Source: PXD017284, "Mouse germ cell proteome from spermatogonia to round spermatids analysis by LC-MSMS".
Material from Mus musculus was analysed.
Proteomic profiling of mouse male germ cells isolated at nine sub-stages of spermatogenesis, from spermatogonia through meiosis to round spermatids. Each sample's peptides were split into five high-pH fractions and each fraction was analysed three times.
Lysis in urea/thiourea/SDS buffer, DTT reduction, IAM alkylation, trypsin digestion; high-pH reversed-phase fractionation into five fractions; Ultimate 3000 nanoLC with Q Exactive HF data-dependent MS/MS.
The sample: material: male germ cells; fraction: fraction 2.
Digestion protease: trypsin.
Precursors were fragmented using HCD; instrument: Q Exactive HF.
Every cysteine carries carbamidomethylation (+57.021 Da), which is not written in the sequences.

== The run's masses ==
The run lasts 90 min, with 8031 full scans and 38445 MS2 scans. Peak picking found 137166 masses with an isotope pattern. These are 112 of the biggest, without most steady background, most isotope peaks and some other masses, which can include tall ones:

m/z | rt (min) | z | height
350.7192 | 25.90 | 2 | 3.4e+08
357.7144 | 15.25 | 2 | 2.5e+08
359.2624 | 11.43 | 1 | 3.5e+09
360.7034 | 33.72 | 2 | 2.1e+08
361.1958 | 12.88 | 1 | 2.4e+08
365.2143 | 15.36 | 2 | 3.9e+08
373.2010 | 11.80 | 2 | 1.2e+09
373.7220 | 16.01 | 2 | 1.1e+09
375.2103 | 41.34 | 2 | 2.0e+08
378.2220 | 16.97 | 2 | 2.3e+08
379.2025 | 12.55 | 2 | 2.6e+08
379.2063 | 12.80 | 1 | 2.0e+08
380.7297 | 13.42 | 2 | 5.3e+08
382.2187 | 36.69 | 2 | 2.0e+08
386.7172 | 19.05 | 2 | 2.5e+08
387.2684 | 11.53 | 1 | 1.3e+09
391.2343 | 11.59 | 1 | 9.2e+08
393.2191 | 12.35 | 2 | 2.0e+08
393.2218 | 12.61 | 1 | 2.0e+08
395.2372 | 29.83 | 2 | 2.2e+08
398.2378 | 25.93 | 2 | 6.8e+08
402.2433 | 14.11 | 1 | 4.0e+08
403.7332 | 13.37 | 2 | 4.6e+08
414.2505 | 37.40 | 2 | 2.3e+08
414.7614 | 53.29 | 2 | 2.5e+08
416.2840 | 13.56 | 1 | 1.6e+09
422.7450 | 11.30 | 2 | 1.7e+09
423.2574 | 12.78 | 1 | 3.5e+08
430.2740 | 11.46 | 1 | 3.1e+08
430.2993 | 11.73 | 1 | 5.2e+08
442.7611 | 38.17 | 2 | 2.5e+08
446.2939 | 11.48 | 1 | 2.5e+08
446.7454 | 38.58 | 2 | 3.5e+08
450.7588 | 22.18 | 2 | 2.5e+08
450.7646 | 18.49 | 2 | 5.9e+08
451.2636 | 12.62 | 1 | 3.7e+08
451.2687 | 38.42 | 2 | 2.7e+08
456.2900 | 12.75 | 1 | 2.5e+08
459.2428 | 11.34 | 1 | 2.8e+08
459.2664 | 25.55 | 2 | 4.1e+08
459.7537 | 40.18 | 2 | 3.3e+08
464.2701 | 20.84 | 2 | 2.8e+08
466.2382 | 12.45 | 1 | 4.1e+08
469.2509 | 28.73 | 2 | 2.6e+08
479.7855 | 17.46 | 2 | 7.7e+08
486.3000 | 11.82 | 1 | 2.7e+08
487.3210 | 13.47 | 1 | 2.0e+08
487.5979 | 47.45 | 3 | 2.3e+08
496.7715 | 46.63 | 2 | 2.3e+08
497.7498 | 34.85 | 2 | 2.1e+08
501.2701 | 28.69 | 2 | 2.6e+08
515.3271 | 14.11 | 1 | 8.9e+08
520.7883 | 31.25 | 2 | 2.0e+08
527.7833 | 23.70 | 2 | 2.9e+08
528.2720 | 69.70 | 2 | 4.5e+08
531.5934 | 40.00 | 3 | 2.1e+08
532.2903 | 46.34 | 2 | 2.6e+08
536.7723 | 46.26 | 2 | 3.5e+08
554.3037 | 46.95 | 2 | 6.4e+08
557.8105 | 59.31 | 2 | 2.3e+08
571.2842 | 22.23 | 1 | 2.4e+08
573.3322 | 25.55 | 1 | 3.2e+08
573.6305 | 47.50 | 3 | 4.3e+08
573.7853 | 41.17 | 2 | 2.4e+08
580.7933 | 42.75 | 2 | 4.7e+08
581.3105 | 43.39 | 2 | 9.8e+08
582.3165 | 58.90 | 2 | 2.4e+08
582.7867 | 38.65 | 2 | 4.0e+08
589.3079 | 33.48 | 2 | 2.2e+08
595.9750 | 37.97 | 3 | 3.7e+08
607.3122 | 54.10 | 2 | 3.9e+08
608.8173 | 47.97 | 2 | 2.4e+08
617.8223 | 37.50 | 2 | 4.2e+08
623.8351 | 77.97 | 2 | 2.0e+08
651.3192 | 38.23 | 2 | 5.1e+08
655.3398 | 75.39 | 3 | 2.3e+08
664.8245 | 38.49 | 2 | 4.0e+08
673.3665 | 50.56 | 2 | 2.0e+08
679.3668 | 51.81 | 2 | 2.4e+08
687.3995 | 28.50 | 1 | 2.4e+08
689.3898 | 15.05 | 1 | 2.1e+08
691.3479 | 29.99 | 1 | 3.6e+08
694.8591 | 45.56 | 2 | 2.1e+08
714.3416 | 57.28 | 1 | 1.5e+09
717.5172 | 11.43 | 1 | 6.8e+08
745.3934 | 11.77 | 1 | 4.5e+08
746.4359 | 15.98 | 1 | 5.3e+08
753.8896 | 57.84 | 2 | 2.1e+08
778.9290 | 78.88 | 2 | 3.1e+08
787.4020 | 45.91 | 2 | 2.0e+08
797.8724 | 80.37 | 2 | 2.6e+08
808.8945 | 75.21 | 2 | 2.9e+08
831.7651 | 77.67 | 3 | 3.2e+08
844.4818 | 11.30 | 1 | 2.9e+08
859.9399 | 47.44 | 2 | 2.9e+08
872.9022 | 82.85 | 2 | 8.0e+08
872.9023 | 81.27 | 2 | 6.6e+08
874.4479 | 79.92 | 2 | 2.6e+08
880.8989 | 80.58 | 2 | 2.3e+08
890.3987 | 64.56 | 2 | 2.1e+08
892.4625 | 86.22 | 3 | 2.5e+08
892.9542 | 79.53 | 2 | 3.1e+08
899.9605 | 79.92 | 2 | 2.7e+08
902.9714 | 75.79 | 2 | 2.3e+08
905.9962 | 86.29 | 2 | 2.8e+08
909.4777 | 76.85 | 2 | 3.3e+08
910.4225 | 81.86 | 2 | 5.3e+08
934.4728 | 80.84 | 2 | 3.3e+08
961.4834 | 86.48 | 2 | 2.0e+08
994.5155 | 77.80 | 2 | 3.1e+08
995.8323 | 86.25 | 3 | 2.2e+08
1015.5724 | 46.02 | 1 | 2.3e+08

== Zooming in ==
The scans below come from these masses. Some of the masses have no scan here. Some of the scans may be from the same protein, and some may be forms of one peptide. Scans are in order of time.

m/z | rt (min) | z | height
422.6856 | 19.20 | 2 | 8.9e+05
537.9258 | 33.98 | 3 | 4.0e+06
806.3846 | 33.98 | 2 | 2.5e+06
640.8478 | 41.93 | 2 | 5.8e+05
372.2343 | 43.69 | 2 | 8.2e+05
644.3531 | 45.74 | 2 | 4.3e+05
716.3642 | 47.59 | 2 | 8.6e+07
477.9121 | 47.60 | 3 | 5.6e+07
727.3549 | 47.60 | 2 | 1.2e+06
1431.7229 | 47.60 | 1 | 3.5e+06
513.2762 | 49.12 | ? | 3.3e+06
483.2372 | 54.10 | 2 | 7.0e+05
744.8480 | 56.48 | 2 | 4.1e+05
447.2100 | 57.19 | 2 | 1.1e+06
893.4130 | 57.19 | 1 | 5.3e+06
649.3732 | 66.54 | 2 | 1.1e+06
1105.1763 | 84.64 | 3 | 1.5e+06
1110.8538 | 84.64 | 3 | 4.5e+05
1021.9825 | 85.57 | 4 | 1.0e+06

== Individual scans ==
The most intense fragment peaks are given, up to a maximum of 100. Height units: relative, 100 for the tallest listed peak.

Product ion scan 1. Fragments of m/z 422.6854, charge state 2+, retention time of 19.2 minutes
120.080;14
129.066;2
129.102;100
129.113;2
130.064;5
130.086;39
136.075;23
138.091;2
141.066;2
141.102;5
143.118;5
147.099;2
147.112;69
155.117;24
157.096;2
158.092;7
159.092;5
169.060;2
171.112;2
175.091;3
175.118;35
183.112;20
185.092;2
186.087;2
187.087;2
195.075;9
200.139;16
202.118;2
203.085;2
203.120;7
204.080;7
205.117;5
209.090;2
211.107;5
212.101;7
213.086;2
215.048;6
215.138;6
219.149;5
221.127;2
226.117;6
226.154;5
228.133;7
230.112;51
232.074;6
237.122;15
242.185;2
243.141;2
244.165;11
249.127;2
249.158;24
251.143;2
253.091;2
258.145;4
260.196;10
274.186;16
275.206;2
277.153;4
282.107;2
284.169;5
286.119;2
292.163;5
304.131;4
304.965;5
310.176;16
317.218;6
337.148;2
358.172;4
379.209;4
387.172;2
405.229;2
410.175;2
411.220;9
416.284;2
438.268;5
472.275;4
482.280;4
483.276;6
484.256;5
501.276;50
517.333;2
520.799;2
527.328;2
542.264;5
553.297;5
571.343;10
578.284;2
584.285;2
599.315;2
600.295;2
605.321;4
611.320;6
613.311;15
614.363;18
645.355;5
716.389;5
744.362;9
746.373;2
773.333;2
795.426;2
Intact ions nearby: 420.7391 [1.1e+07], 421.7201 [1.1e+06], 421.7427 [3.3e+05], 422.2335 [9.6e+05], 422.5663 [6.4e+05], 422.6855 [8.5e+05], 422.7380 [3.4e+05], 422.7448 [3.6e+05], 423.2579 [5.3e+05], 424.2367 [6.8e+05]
Peptide: ACAMTYK [confident, 99%]
Fragment matches: 129.10: y1-H2O, 147.11: y1, 130.09: y1-NH3, 136.08: Imm-Y, 310.18: y2, 613.31: y5, 411.22: y3, 204.08: a2, 232.07: b2, 292.16: y2-H2O, 542.26: y4, 304.13: internal AMT, 773.33: y6, 387.17: y6^2+

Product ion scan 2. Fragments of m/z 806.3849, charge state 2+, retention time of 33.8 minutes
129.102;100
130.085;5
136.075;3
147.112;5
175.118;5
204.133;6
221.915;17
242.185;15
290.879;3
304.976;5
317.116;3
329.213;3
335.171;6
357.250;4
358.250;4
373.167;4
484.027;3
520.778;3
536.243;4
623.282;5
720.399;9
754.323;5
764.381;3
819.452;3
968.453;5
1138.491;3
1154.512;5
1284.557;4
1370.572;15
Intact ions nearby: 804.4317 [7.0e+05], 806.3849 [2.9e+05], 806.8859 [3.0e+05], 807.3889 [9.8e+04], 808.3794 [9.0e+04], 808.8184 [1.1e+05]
Peptide: LKSEGETIMSSNMGK [confident, 99%]
Fragment matches: 129.10: y1-H2O, 242.19: b2, 1370.57: y13, 204.13: y2, 335.17: y3, 623.28: y6, 130.09: y1-NH3, 147.11: y1, 968.45: y9, 754.32: y7, 1154.51: y11, 536.24: y5, 329.21: b3

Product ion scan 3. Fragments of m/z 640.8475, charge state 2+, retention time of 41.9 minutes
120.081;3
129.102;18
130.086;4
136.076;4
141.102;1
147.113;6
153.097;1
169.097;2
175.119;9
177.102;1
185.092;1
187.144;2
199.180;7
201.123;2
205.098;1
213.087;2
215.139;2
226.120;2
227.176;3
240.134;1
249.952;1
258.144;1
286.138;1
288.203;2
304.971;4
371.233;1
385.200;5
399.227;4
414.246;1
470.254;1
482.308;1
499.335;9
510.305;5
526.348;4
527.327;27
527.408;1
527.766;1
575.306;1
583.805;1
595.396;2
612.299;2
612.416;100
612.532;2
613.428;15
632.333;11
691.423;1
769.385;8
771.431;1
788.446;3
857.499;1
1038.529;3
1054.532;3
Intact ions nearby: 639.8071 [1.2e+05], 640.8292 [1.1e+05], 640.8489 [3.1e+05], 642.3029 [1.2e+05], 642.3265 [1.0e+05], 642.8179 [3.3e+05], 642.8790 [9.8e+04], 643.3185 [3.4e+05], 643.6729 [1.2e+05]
Peptide: LLDGIHGVTAER [confident, 99%]
Fragment matches: 632.33: y6, 175.12: y1, 769.39: y7, 199.18: a2, 385.20: y7^2+, 399.23: b4, 227.18: b2, 1054.53: y10, 527.77: y10^2+, 470.25: y9^2+, 575.31: y5

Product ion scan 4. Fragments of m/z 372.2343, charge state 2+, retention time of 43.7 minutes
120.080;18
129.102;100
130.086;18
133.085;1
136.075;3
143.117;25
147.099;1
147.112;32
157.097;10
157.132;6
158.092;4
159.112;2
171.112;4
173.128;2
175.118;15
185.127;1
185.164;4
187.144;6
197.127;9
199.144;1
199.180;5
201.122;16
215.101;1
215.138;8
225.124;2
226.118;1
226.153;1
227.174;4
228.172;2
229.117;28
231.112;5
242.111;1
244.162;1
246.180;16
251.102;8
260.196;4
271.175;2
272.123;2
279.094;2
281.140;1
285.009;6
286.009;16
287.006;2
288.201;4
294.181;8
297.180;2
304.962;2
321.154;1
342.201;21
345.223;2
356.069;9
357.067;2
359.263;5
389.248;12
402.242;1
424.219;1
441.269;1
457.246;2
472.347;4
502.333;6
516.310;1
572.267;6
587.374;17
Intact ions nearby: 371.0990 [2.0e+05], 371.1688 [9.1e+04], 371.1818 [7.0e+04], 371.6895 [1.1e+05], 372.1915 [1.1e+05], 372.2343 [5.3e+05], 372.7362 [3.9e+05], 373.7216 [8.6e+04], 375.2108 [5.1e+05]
Peptide: GVDLLVK [confident, 98%]
Fragment matches: 129.10: a2, 147.11: y1, 229.12: internal DL, 342.20: internal DLL, 130.09: y1-NH3, 587.37: y5, 246.18: y2, 201.12: internal DL-CO, 157.10: b2, 199.18: internal LL-CO, 359.26: y3, 227.17: internal LL, 472.35: y4, 272.12: b3, 441.27: internal VDLL, 215.10: internal VD

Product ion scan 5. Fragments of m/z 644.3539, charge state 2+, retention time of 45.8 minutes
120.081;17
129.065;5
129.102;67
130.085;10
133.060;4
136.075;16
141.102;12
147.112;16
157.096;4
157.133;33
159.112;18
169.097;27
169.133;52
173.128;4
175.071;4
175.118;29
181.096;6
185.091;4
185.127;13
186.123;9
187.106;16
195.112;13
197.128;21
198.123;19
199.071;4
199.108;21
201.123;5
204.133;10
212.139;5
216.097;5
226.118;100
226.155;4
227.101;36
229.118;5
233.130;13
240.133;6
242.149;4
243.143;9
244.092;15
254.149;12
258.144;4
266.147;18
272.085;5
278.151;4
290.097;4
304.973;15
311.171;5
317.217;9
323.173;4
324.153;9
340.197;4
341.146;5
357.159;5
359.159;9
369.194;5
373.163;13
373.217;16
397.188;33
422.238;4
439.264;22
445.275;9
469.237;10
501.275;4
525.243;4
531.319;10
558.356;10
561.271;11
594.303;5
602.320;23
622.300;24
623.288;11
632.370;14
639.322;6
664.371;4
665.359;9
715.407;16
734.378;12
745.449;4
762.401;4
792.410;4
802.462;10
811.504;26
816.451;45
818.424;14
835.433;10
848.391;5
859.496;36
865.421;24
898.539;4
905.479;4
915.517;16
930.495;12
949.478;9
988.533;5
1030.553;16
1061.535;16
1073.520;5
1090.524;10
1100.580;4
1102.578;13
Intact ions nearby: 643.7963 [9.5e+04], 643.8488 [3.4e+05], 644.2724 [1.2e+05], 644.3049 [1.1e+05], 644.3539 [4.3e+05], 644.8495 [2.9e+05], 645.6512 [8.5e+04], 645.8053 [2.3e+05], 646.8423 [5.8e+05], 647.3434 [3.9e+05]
Peptide: VSSDSPGVLQLGK picked at isotope +1 [probable, 90%]
Fragment matches: 129.10: y1-H2O, 169.10: b2-H2O, 811.50: y8, 159.11: a2, 187.11: b2, 147.11: y1, 130.09: y1-NH3, 204.13: y2, 558.36: y5, 186.12: y2-H2O, 445.28: y4, 317.22: y3, 1100.58: y11, 898.54: y9

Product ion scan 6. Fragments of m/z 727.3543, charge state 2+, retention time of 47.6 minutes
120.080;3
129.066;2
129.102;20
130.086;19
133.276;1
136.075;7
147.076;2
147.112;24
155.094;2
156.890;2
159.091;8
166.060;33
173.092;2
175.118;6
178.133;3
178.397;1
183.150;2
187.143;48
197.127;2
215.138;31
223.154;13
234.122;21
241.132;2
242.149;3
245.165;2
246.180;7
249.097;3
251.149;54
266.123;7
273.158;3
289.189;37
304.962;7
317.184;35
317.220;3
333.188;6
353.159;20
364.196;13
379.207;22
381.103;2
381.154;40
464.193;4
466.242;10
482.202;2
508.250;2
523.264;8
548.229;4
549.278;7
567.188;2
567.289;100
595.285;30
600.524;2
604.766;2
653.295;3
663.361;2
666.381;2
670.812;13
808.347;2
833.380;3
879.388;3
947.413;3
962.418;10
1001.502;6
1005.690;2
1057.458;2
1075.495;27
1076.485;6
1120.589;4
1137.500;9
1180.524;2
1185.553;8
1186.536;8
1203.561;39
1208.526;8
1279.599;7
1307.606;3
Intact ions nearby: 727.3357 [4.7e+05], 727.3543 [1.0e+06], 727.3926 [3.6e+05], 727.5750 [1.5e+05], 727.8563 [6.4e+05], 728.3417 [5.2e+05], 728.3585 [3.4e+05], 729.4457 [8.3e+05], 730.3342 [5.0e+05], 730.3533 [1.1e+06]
Peptide: IHQIEYAMEAVK with a sodium ion in place of a proton (+21.982 Da); the site is not settled [probable, 90%]
Fragment matches: 251.15: b2, 1203.56: y10, 1075.50: y9, 147.11: y1, 379.21: b3, 129.10: y1-H2O, 130.09: y1-NH3, 670.81: y11^2+, 223.15: a2, 962.42: y8, 1137.50: b9, 1186.54: y10-NH3, 1185.55: y10-H2O, 1208.53: b10, 136.08: Imm-Y, 246.18: y2, 1279.60: a11, 833.38: y7, 317.22: y3, 653.30: y6-NH3, 1307.61: b11, 604.77: b10^2+, 508.25: internal HQIE

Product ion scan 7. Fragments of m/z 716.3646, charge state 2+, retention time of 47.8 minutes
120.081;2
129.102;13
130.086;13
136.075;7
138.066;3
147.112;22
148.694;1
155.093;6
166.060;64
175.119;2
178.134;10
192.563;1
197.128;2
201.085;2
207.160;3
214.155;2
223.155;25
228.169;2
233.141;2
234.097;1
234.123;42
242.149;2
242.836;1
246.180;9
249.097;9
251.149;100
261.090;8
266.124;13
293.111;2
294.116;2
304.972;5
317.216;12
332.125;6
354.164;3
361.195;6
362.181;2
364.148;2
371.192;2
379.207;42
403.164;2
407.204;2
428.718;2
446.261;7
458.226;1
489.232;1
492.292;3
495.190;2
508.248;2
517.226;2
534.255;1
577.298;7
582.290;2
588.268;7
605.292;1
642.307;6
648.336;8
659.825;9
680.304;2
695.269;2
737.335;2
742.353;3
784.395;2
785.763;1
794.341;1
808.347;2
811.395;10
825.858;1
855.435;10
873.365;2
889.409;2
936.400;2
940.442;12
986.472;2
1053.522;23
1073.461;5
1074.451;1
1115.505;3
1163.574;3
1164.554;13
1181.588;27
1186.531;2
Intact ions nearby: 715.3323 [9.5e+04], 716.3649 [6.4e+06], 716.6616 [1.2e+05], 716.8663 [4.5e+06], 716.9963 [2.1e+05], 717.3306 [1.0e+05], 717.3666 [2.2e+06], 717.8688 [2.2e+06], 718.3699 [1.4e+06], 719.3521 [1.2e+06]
Against scan 6, the neutral mass is about 21.98 Da lighter. The peaks in common include scan 6's b2, b3, y1, y2 and y3. Moved by the same mass: that scan's b9 to 1115.51, y7 to 811.40, y8 to 940.44, y9 to 1053.52, y10 to 1181.59.
Peptide: IHQIEYAMEAVK [confident, 99%]
Fragment matches: 251.15: b2, 379.21: b3, 1181.59: y10, 223.16: a2, 1053.52: y9, 147.11: y1, 1164.55: y10-NH3, 266.12: internal HQ, 130.09: y1-NH3, 129.10: y1-H2O, 940.44: y8, 317.22: y3, 811.40: y7, 855.44: b7, 659.83: y11^2+, 246.18: y2, 648.34: y6, 261.09: internal ME, 577.30: y5, 136.08: Imm-Y, 446.26: y4, 332.13: internal AME, 361.20: b3-H2O, 1163.57: y10-H2O, 492.29: b4, 1115.51: b9, 403.16: internal AMEA, 362.18: b3-NH3, 508.25: internal HQIE, 364.15: internal EYA, 495.19: internal EYAM, 582.29: y10-H2O^2+, 986.47: b8, 233.14: b2-H2O, 201.09: internal EA, 242.15: internal QI, 784.40: b6, 371.19: internal QIE, 214.16: internal QI-CO, 228.17: y2-H2O, 293.11: internal EY, 534.26: internal QIEY

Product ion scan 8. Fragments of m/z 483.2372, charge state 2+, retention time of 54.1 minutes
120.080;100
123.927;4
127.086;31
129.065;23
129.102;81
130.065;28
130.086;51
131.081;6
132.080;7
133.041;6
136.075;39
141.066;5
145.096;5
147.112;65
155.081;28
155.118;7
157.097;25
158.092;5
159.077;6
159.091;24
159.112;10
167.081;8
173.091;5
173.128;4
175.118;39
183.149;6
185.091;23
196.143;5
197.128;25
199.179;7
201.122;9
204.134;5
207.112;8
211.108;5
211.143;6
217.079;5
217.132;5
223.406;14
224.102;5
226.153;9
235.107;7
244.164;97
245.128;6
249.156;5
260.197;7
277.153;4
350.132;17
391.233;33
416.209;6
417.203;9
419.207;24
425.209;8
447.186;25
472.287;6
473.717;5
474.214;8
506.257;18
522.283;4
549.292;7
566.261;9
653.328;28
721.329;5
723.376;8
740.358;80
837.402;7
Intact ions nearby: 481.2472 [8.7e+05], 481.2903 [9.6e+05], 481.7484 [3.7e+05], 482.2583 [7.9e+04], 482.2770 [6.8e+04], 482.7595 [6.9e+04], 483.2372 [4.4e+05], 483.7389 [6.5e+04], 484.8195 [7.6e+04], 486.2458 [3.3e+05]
Peptide: AGPSFDFPK [confident, 99%]
Fragment matches: 120.08: Imm-F, 244.16: y2, 129.10: y1-H2O, 740.36: y6, 147.11: y1, 130.09: y1-NH3, 391.23: y3, 127.09: internal GP-CO, 155.08: internal GP, 653.33: y5, 157.10: internal PS-CO, 447.19: internal PSFD, 419.21: y7^2+, 129.07: b2, 185.09: internal PS, 506.26: y4, 350.13: internal SFD, 226.15: y2-H2O, 167.08: internal PS-H2O, 207.11: internal SF-CO, 235.11: internal SF, 837.40: y7, 245.13: internal FP, 217.13: internal FP-CO

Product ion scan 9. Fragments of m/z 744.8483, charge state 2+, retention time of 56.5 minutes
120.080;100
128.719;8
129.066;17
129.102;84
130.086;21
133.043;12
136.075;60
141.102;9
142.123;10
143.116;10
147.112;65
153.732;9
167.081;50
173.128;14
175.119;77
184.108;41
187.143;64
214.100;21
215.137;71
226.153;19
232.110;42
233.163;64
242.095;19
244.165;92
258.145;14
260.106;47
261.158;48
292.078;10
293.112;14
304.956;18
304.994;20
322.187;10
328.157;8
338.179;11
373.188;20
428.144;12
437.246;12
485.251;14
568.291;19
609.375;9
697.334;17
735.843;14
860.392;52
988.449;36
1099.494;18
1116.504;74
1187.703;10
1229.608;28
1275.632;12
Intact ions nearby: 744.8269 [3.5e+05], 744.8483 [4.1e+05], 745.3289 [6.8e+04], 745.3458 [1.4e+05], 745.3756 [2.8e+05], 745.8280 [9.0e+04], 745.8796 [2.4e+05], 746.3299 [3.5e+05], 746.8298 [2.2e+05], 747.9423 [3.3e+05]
Peptide: QMIQQYEMVYR [confident, 99%]
Fragment matches: 175.12: y1, 1116.50: y8, 136.08: Imm-Y, 860.39: y6, 260.11: b2, 232.11: a2, 988.45: y7, 1229.61: y9, 373.19: b3, 242.10: b2-H2O, 568.29: y4, 1099.49: y8-NH3, 697.33: y5, 735.84: parent-H2O^2+, 437.25: y3, 338.18: y2

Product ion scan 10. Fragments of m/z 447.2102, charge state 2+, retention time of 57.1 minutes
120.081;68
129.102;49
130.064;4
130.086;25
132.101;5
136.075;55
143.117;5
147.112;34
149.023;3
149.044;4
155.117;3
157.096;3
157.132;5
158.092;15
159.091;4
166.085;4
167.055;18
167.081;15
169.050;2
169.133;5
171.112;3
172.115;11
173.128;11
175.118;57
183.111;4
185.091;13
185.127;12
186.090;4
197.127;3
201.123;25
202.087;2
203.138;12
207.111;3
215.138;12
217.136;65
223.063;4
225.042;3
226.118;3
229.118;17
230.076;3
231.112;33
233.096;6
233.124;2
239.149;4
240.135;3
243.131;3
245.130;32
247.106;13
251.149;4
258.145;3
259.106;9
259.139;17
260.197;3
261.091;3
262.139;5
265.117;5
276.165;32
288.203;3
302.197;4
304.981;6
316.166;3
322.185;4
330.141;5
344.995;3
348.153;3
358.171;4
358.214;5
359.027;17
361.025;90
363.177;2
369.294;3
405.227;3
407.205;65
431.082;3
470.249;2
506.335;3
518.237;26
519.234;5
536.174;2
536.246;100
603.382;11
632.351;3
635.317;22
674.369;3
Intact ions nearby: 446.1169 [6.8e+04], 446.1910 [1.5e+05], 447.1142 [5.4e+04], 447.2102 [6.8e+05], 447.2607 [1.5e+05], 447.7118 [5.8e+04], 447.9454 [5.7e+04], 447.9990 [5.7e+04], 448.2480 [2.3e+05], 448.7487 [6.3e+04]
Peptide: [Gln->pyro-Glu]-QFVEMTR [confident, 99%]
Fragment matches: 536.25: y4, 120.08: Imm-F, 407.21: y3, 175.12: y1, 231.11: a2, 276.17: y2, 518.24: y4-H2O, 635.32: y5, 259.14: y2-NH3, 158.09: y1-NH3, 259.11: b2, 358.17: b3

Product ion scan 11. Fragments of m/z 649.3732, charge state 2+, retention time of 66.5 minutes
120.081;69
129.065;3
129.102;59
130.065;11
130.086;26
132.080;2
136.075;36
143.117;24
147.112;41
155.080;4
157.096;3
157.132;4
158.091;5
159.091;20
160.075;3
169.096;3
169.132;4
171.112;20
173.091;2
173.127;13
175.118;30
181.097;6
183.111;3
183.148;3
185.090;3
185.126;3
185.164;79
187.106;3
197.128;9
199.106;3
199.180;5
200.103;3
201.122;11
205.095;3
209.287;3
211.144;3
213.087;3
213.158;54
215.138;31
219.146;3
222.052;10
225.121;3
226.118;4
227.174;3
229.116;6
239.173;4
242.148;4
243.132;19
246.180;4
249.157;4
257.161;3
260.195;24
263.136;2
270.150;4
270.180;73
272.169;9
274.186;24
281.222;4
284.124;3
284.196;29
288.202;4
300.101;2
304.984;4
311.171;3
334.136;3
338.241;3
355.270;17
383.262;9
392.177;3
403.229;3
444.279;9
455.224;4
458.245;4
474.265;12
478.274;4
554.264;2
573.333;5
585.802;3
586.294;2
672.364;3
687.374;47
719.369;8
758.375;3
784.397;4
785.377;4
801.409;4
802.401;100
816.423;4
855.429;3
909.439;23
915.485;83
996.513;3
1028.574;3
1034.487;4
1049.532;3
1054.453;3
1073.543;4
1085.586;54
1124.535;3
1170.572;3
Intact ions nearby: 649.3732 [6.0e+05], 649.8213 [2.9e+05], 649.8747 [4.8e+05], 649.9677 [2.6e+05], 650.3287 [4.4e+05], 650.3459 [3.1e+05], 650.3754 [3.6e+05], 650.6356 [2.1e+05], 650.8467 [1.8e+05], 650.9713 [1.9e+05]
Peptide: VLGLLN[Deamidated]NVAEVR [confident, 98%]
Fragment matches: 802.40: y7, 915.49: y8, 185.16: a2, 270.18: b3, 1085.59: y10, 213.16: b2, 687.37: y6, 175.12: y1, 284.20: internal LGL, 274.19: y2, 143.12: internal LG-CO, 171.11: internal LG, 355.27: a4, 474.27: y4, 201.12: internal LN[Deamidated]-CO, 383.26: b4, 229.12: internal LN[Deamidated], 158.09: y1-NH3, 199.18: internal LL-CO, 573.33: y5, 458.25: y8^2+, 785.38: y7-NH3, 784.40: y7-H2O, 1028.57: y9, 403.23: y3, 227.17: internal LL, 257.16: y2-NH3

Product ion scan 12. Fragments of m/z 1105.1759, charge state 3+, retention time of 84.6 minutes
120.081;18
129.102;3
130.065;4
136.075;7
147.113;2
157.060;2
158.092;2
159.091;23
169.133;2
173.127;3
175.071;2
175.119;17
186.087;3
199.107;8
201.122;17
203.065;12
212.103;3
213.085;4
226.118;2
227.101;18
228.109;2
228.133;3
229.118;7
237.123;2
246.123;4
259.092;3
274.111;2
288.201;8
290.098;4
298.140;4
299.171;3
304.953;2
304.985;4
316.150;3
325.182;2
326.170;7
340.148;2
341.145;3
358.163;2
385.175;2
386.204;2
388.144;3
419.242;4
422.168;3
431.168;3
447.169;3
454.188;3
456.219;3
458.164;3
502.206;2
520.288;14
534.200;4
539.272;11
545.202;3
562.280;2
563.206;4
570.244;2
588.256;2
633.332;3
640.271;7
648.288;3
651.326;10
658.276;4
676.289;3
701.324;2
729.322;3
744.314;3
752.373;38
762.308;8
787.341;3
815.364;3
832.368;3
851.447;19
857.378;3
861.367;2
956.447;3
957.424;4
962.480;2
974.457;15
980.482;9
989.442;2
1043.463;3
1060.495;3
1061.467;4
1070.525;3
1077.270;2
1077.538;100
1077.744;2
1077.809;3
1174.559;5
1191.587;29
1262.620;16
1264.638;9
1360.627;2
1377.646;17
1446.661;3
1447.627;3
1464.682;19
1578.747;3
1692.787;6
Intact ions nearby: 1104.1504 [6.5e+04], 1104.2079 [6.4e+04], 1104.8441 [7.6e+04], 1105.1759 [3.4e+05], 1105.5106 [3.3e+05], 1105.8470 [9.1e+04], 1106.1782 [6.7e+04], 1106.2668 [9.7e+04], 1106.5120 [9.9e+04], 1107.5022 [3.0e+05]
Peptide: SDSWSLANLSSTEEIDLSDANPEVTMTMLR picked at isotope +1 [confident, 99%]
Fragment matches: 1077.54: y9, 752.37: y6, 1191.59: y10, 159.09: Imm-W, 1464.68: y13, 851.45: y7, 227.10: internal PE, 175.12: y1, 1377.65: y12, 201.12: internal SL, 1262.62: y11, 974.46: b9, 520.29: y4, 203.07: b2, 539.27: y9^2+, 651.33: y5, 980.48: y8, 199.11: internal PE-CO, 288.20: y2, 326.17: y5^2+, 229.12: internal ID, 1692.79: y15, 1174.56: y10-NH3, 419.24: y3, 957.42: b9-NH3, 290.10: b3, 298.14: internal DLS-H2O, 658.28: b6-H2O, 563.21: b5, 729.32: b7-H2O, 173.13: internal SL-CO, 1043.46: b10-H2O, 956.45: b9-H2O, 186.09: internal AN, 545.20: b5-H2O, 676.29: b6, 458.16: b4-H2O, 388.14: internal SDAN, 1446.66: y13-H2O, 447.17: internal STEE, 316.15: internal DLS, 341.15: internal NPE, 299.17: internal LAN, 228.13: internal NL, 259.09: internal EE, 1447.63: y13-NH3, 212.10: internal NP, 175.07: a2, 962.48: y8-H2O, 861.37: b8, 386.20: internal SLAN, 158.09: y1-NH3

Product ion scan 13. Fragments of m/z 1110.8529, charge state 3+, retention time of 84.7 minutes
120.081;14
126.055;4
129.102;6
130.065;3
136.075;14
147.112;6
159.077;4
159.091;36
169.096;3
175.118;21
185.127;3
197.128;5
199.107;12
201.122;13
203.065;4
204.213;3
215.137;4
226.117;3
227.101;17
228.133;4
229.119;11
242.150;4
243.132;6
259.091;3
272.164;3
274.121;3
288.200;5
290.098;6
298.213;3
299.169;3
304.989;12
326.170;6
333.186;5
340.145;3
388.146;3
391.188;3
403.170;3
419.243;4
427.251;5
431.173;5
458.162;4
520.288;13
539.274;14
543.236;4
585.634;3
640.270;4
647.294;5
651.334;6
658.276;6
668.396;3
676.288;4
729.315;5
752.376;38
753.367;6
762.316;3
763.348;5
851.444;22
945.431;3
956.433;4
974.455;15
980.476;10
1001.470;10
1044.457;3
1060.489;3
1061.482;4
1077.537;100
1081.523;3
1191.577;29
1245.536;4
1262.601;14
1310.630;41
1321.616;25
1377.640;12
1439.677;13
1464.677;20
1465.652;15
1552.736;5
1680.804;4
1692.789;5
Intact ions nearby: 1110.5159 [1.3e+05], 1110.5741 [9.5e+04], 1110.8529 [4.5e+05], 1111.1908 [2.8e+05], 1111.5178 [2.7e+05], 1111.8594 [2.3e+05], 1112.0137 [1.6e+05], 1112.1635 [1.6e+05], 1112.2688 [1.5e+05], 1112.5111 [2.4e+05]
Peptide: SDSW[Oxidation]SLANLSSTEEIDLSDANPEVTMTMLR picked at isotope +2 [probable, 90%]
Fragment matches: 1077.54: y9, 752.38: y6, 159.09: Imm-W, 1191.58: y10, 851.44: y7, 175.12: y1, 1464.68: y13, 227.10: internal PE, 1262.60: y11, 539.27: y9^2+, 520.29: y4, 201.12: internal SL, 1377.64: y12, 199.11: internal PE-CO, 229.12: internal ID, 980.48: y8, 290.10: b3, 326.17: y5^2+, 651.33: y5, 243.13: internal EI, 1692.79: y15, 431.17: internal DLSD, 288.20: y2, 203.07: b2, 215.14: internal EI-CO, 228.13: internal NL, 419.24: y3, 388.15: internal SDAN, 259.09: internal EE, 185.13: internal LA, 299.17: internal LAN

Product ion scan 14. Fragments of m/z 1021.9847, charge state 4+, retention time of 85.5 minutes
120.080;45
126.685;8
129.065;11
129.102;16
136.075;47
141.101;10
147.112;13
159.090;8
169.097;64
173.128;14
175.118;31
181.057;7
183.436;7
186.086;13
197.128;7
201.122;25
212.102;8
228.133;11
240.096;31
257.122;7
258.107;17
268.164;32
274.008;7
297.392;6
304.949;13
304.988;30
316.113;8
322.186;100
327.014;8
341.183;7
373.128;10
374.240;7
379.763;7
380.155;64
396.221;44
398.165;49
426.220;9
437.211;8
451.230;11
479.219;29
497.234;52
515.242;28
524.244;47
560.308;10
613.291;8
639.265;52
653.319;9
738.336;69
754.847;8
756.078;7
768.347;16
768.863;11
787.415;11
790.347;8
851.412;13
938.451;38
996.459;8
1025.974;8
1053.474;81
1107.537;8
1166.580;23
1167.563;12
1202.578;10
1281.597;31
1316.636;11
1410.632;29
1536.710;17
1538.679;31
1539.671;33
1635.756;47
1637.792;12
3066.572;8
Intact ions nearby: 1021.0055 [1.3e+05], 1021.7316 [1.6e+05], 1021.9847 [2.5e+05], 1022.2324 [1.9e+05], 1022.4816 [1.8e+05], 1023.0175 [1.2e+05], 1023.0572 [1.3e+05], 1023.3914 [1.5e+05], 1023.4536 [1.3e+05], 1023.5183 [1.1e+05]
Peptide: EQGTVPGFIGFGTSHSDLGYVPAVQGAEDIDSLVDSDFR picked at isotope +2 [probable, 90%]
Fragment matches: 322.19: y2, 1053.47: y9, 738.34: y6, 169.10: internal PA, 497.23: b5-H2O, 639.27: y5, 398.17: b4-H2O, 524.24: y4, 136.08: Imm-Y, 120.08: Imm-F, 396.22: internal PAVQ, 938.45: y8, 1539.67: y14 M+1, 268.16: internal VPA, 1538.68: y14, 175.12: y1, 240.10: b2-H2O, 1281.60: y11, 1410.63: y12, 515.24: b5, 201.12: internal TV, 258.11: b2, 173.13: internal TV-CO, 851.41: y7, 186.09: internal QG, 129.07: internal GA, 228.13: internal VQ, 141.10: internal PA-CO, 426.22: y7^2+, 1025.97: b20^2+, 437.21: y3, 316.11: internal AED, 197.13: internal VP, 257.12: internal QGA

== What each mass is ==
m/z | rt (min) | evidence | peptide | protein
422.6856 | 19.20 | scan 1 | ACAMTYK | Ankfy1
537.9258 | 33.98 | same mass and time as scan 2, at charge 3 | LKSEGETIMSSNMGK | Arcn1
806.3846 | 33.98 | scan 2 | LKSEGETIMSSNMGK | Arcn1
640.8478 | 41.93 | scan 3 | LLDGIHGVTAER | Ulk1
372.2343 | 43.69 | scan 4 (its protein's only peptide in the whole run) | GVDLLVK | Ibtk (rests on one peptide)
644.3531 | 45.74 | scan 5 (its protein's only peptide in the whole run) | VSSDSPGVLQLGK picked at isotope +1 | Blzf1 (rests on one peptide)
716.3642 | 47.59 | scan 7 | IHQIEYAMEAVK | Psma1
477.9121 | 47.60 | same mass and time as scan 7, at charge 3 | IHQIEYAMEAVK | Psma1
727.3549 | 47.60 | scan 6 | IHQIEYAMEAVK with a sodium ion in place of a proton (+21.982 Da) (unlocalised) | Psma1
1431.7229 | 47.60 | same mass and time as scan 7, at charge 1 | IHQIEYAMEAVK | Psma1
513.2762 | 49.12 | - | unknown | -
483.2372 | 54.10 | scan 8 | AGPSFDFPK | Ulk1
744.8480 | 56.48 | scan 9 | QMIQQYEMVYR | Chd6
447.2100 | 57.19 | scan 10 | [Gln->pyro-Glu]-QFVEMTR | Arcn1
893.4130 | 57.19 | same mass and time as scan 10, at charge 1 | [Gln->pyro-Glu]-QFVEMTR | Arcn1
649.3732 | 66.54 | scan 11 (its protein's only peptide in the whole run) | VLGLLN[Deamidated]NVAEVR | Zyg11a (rests on one peptide)
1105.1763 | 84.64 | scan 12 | SDSWSLANLSSTEEIDLSDANPEVTMTMLR picked at isotope +1 | Ankfy1
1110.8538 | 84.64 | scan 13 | SDSW[Oxidation]SLANLSSTEEIDLSDANPEVTMTMLR picked at isotope +2 | Ankfy1
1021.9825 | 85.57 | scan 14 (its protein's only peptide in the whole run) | EQGTVPGFIGFGTSHSDLGYVPAVQGAEDIDSLVDSDFR picked at isotope +2 | Ltn1 (rests on one peptide)

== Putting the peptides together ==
- Scans 1, 12 and 13: 2 peptides of Rabankyrin-5 (Ankfy1, Q810B6). These scans cover residues 90-119 and 842-848 of its 1169 residues.
- Scans 2 and 10: 2 peptides of Coatomer subunit delta (Arcn1, Q5XJY5). These scans cover residues 20-26 and 242-256 of its 511 residues.
- Scans 3 and 8: 2 peptides of Serine/threonine-protein kinase ULK1 (Ulk1, O70405). These scans cover residues 626-634 and 968-979 of its 1051 residues.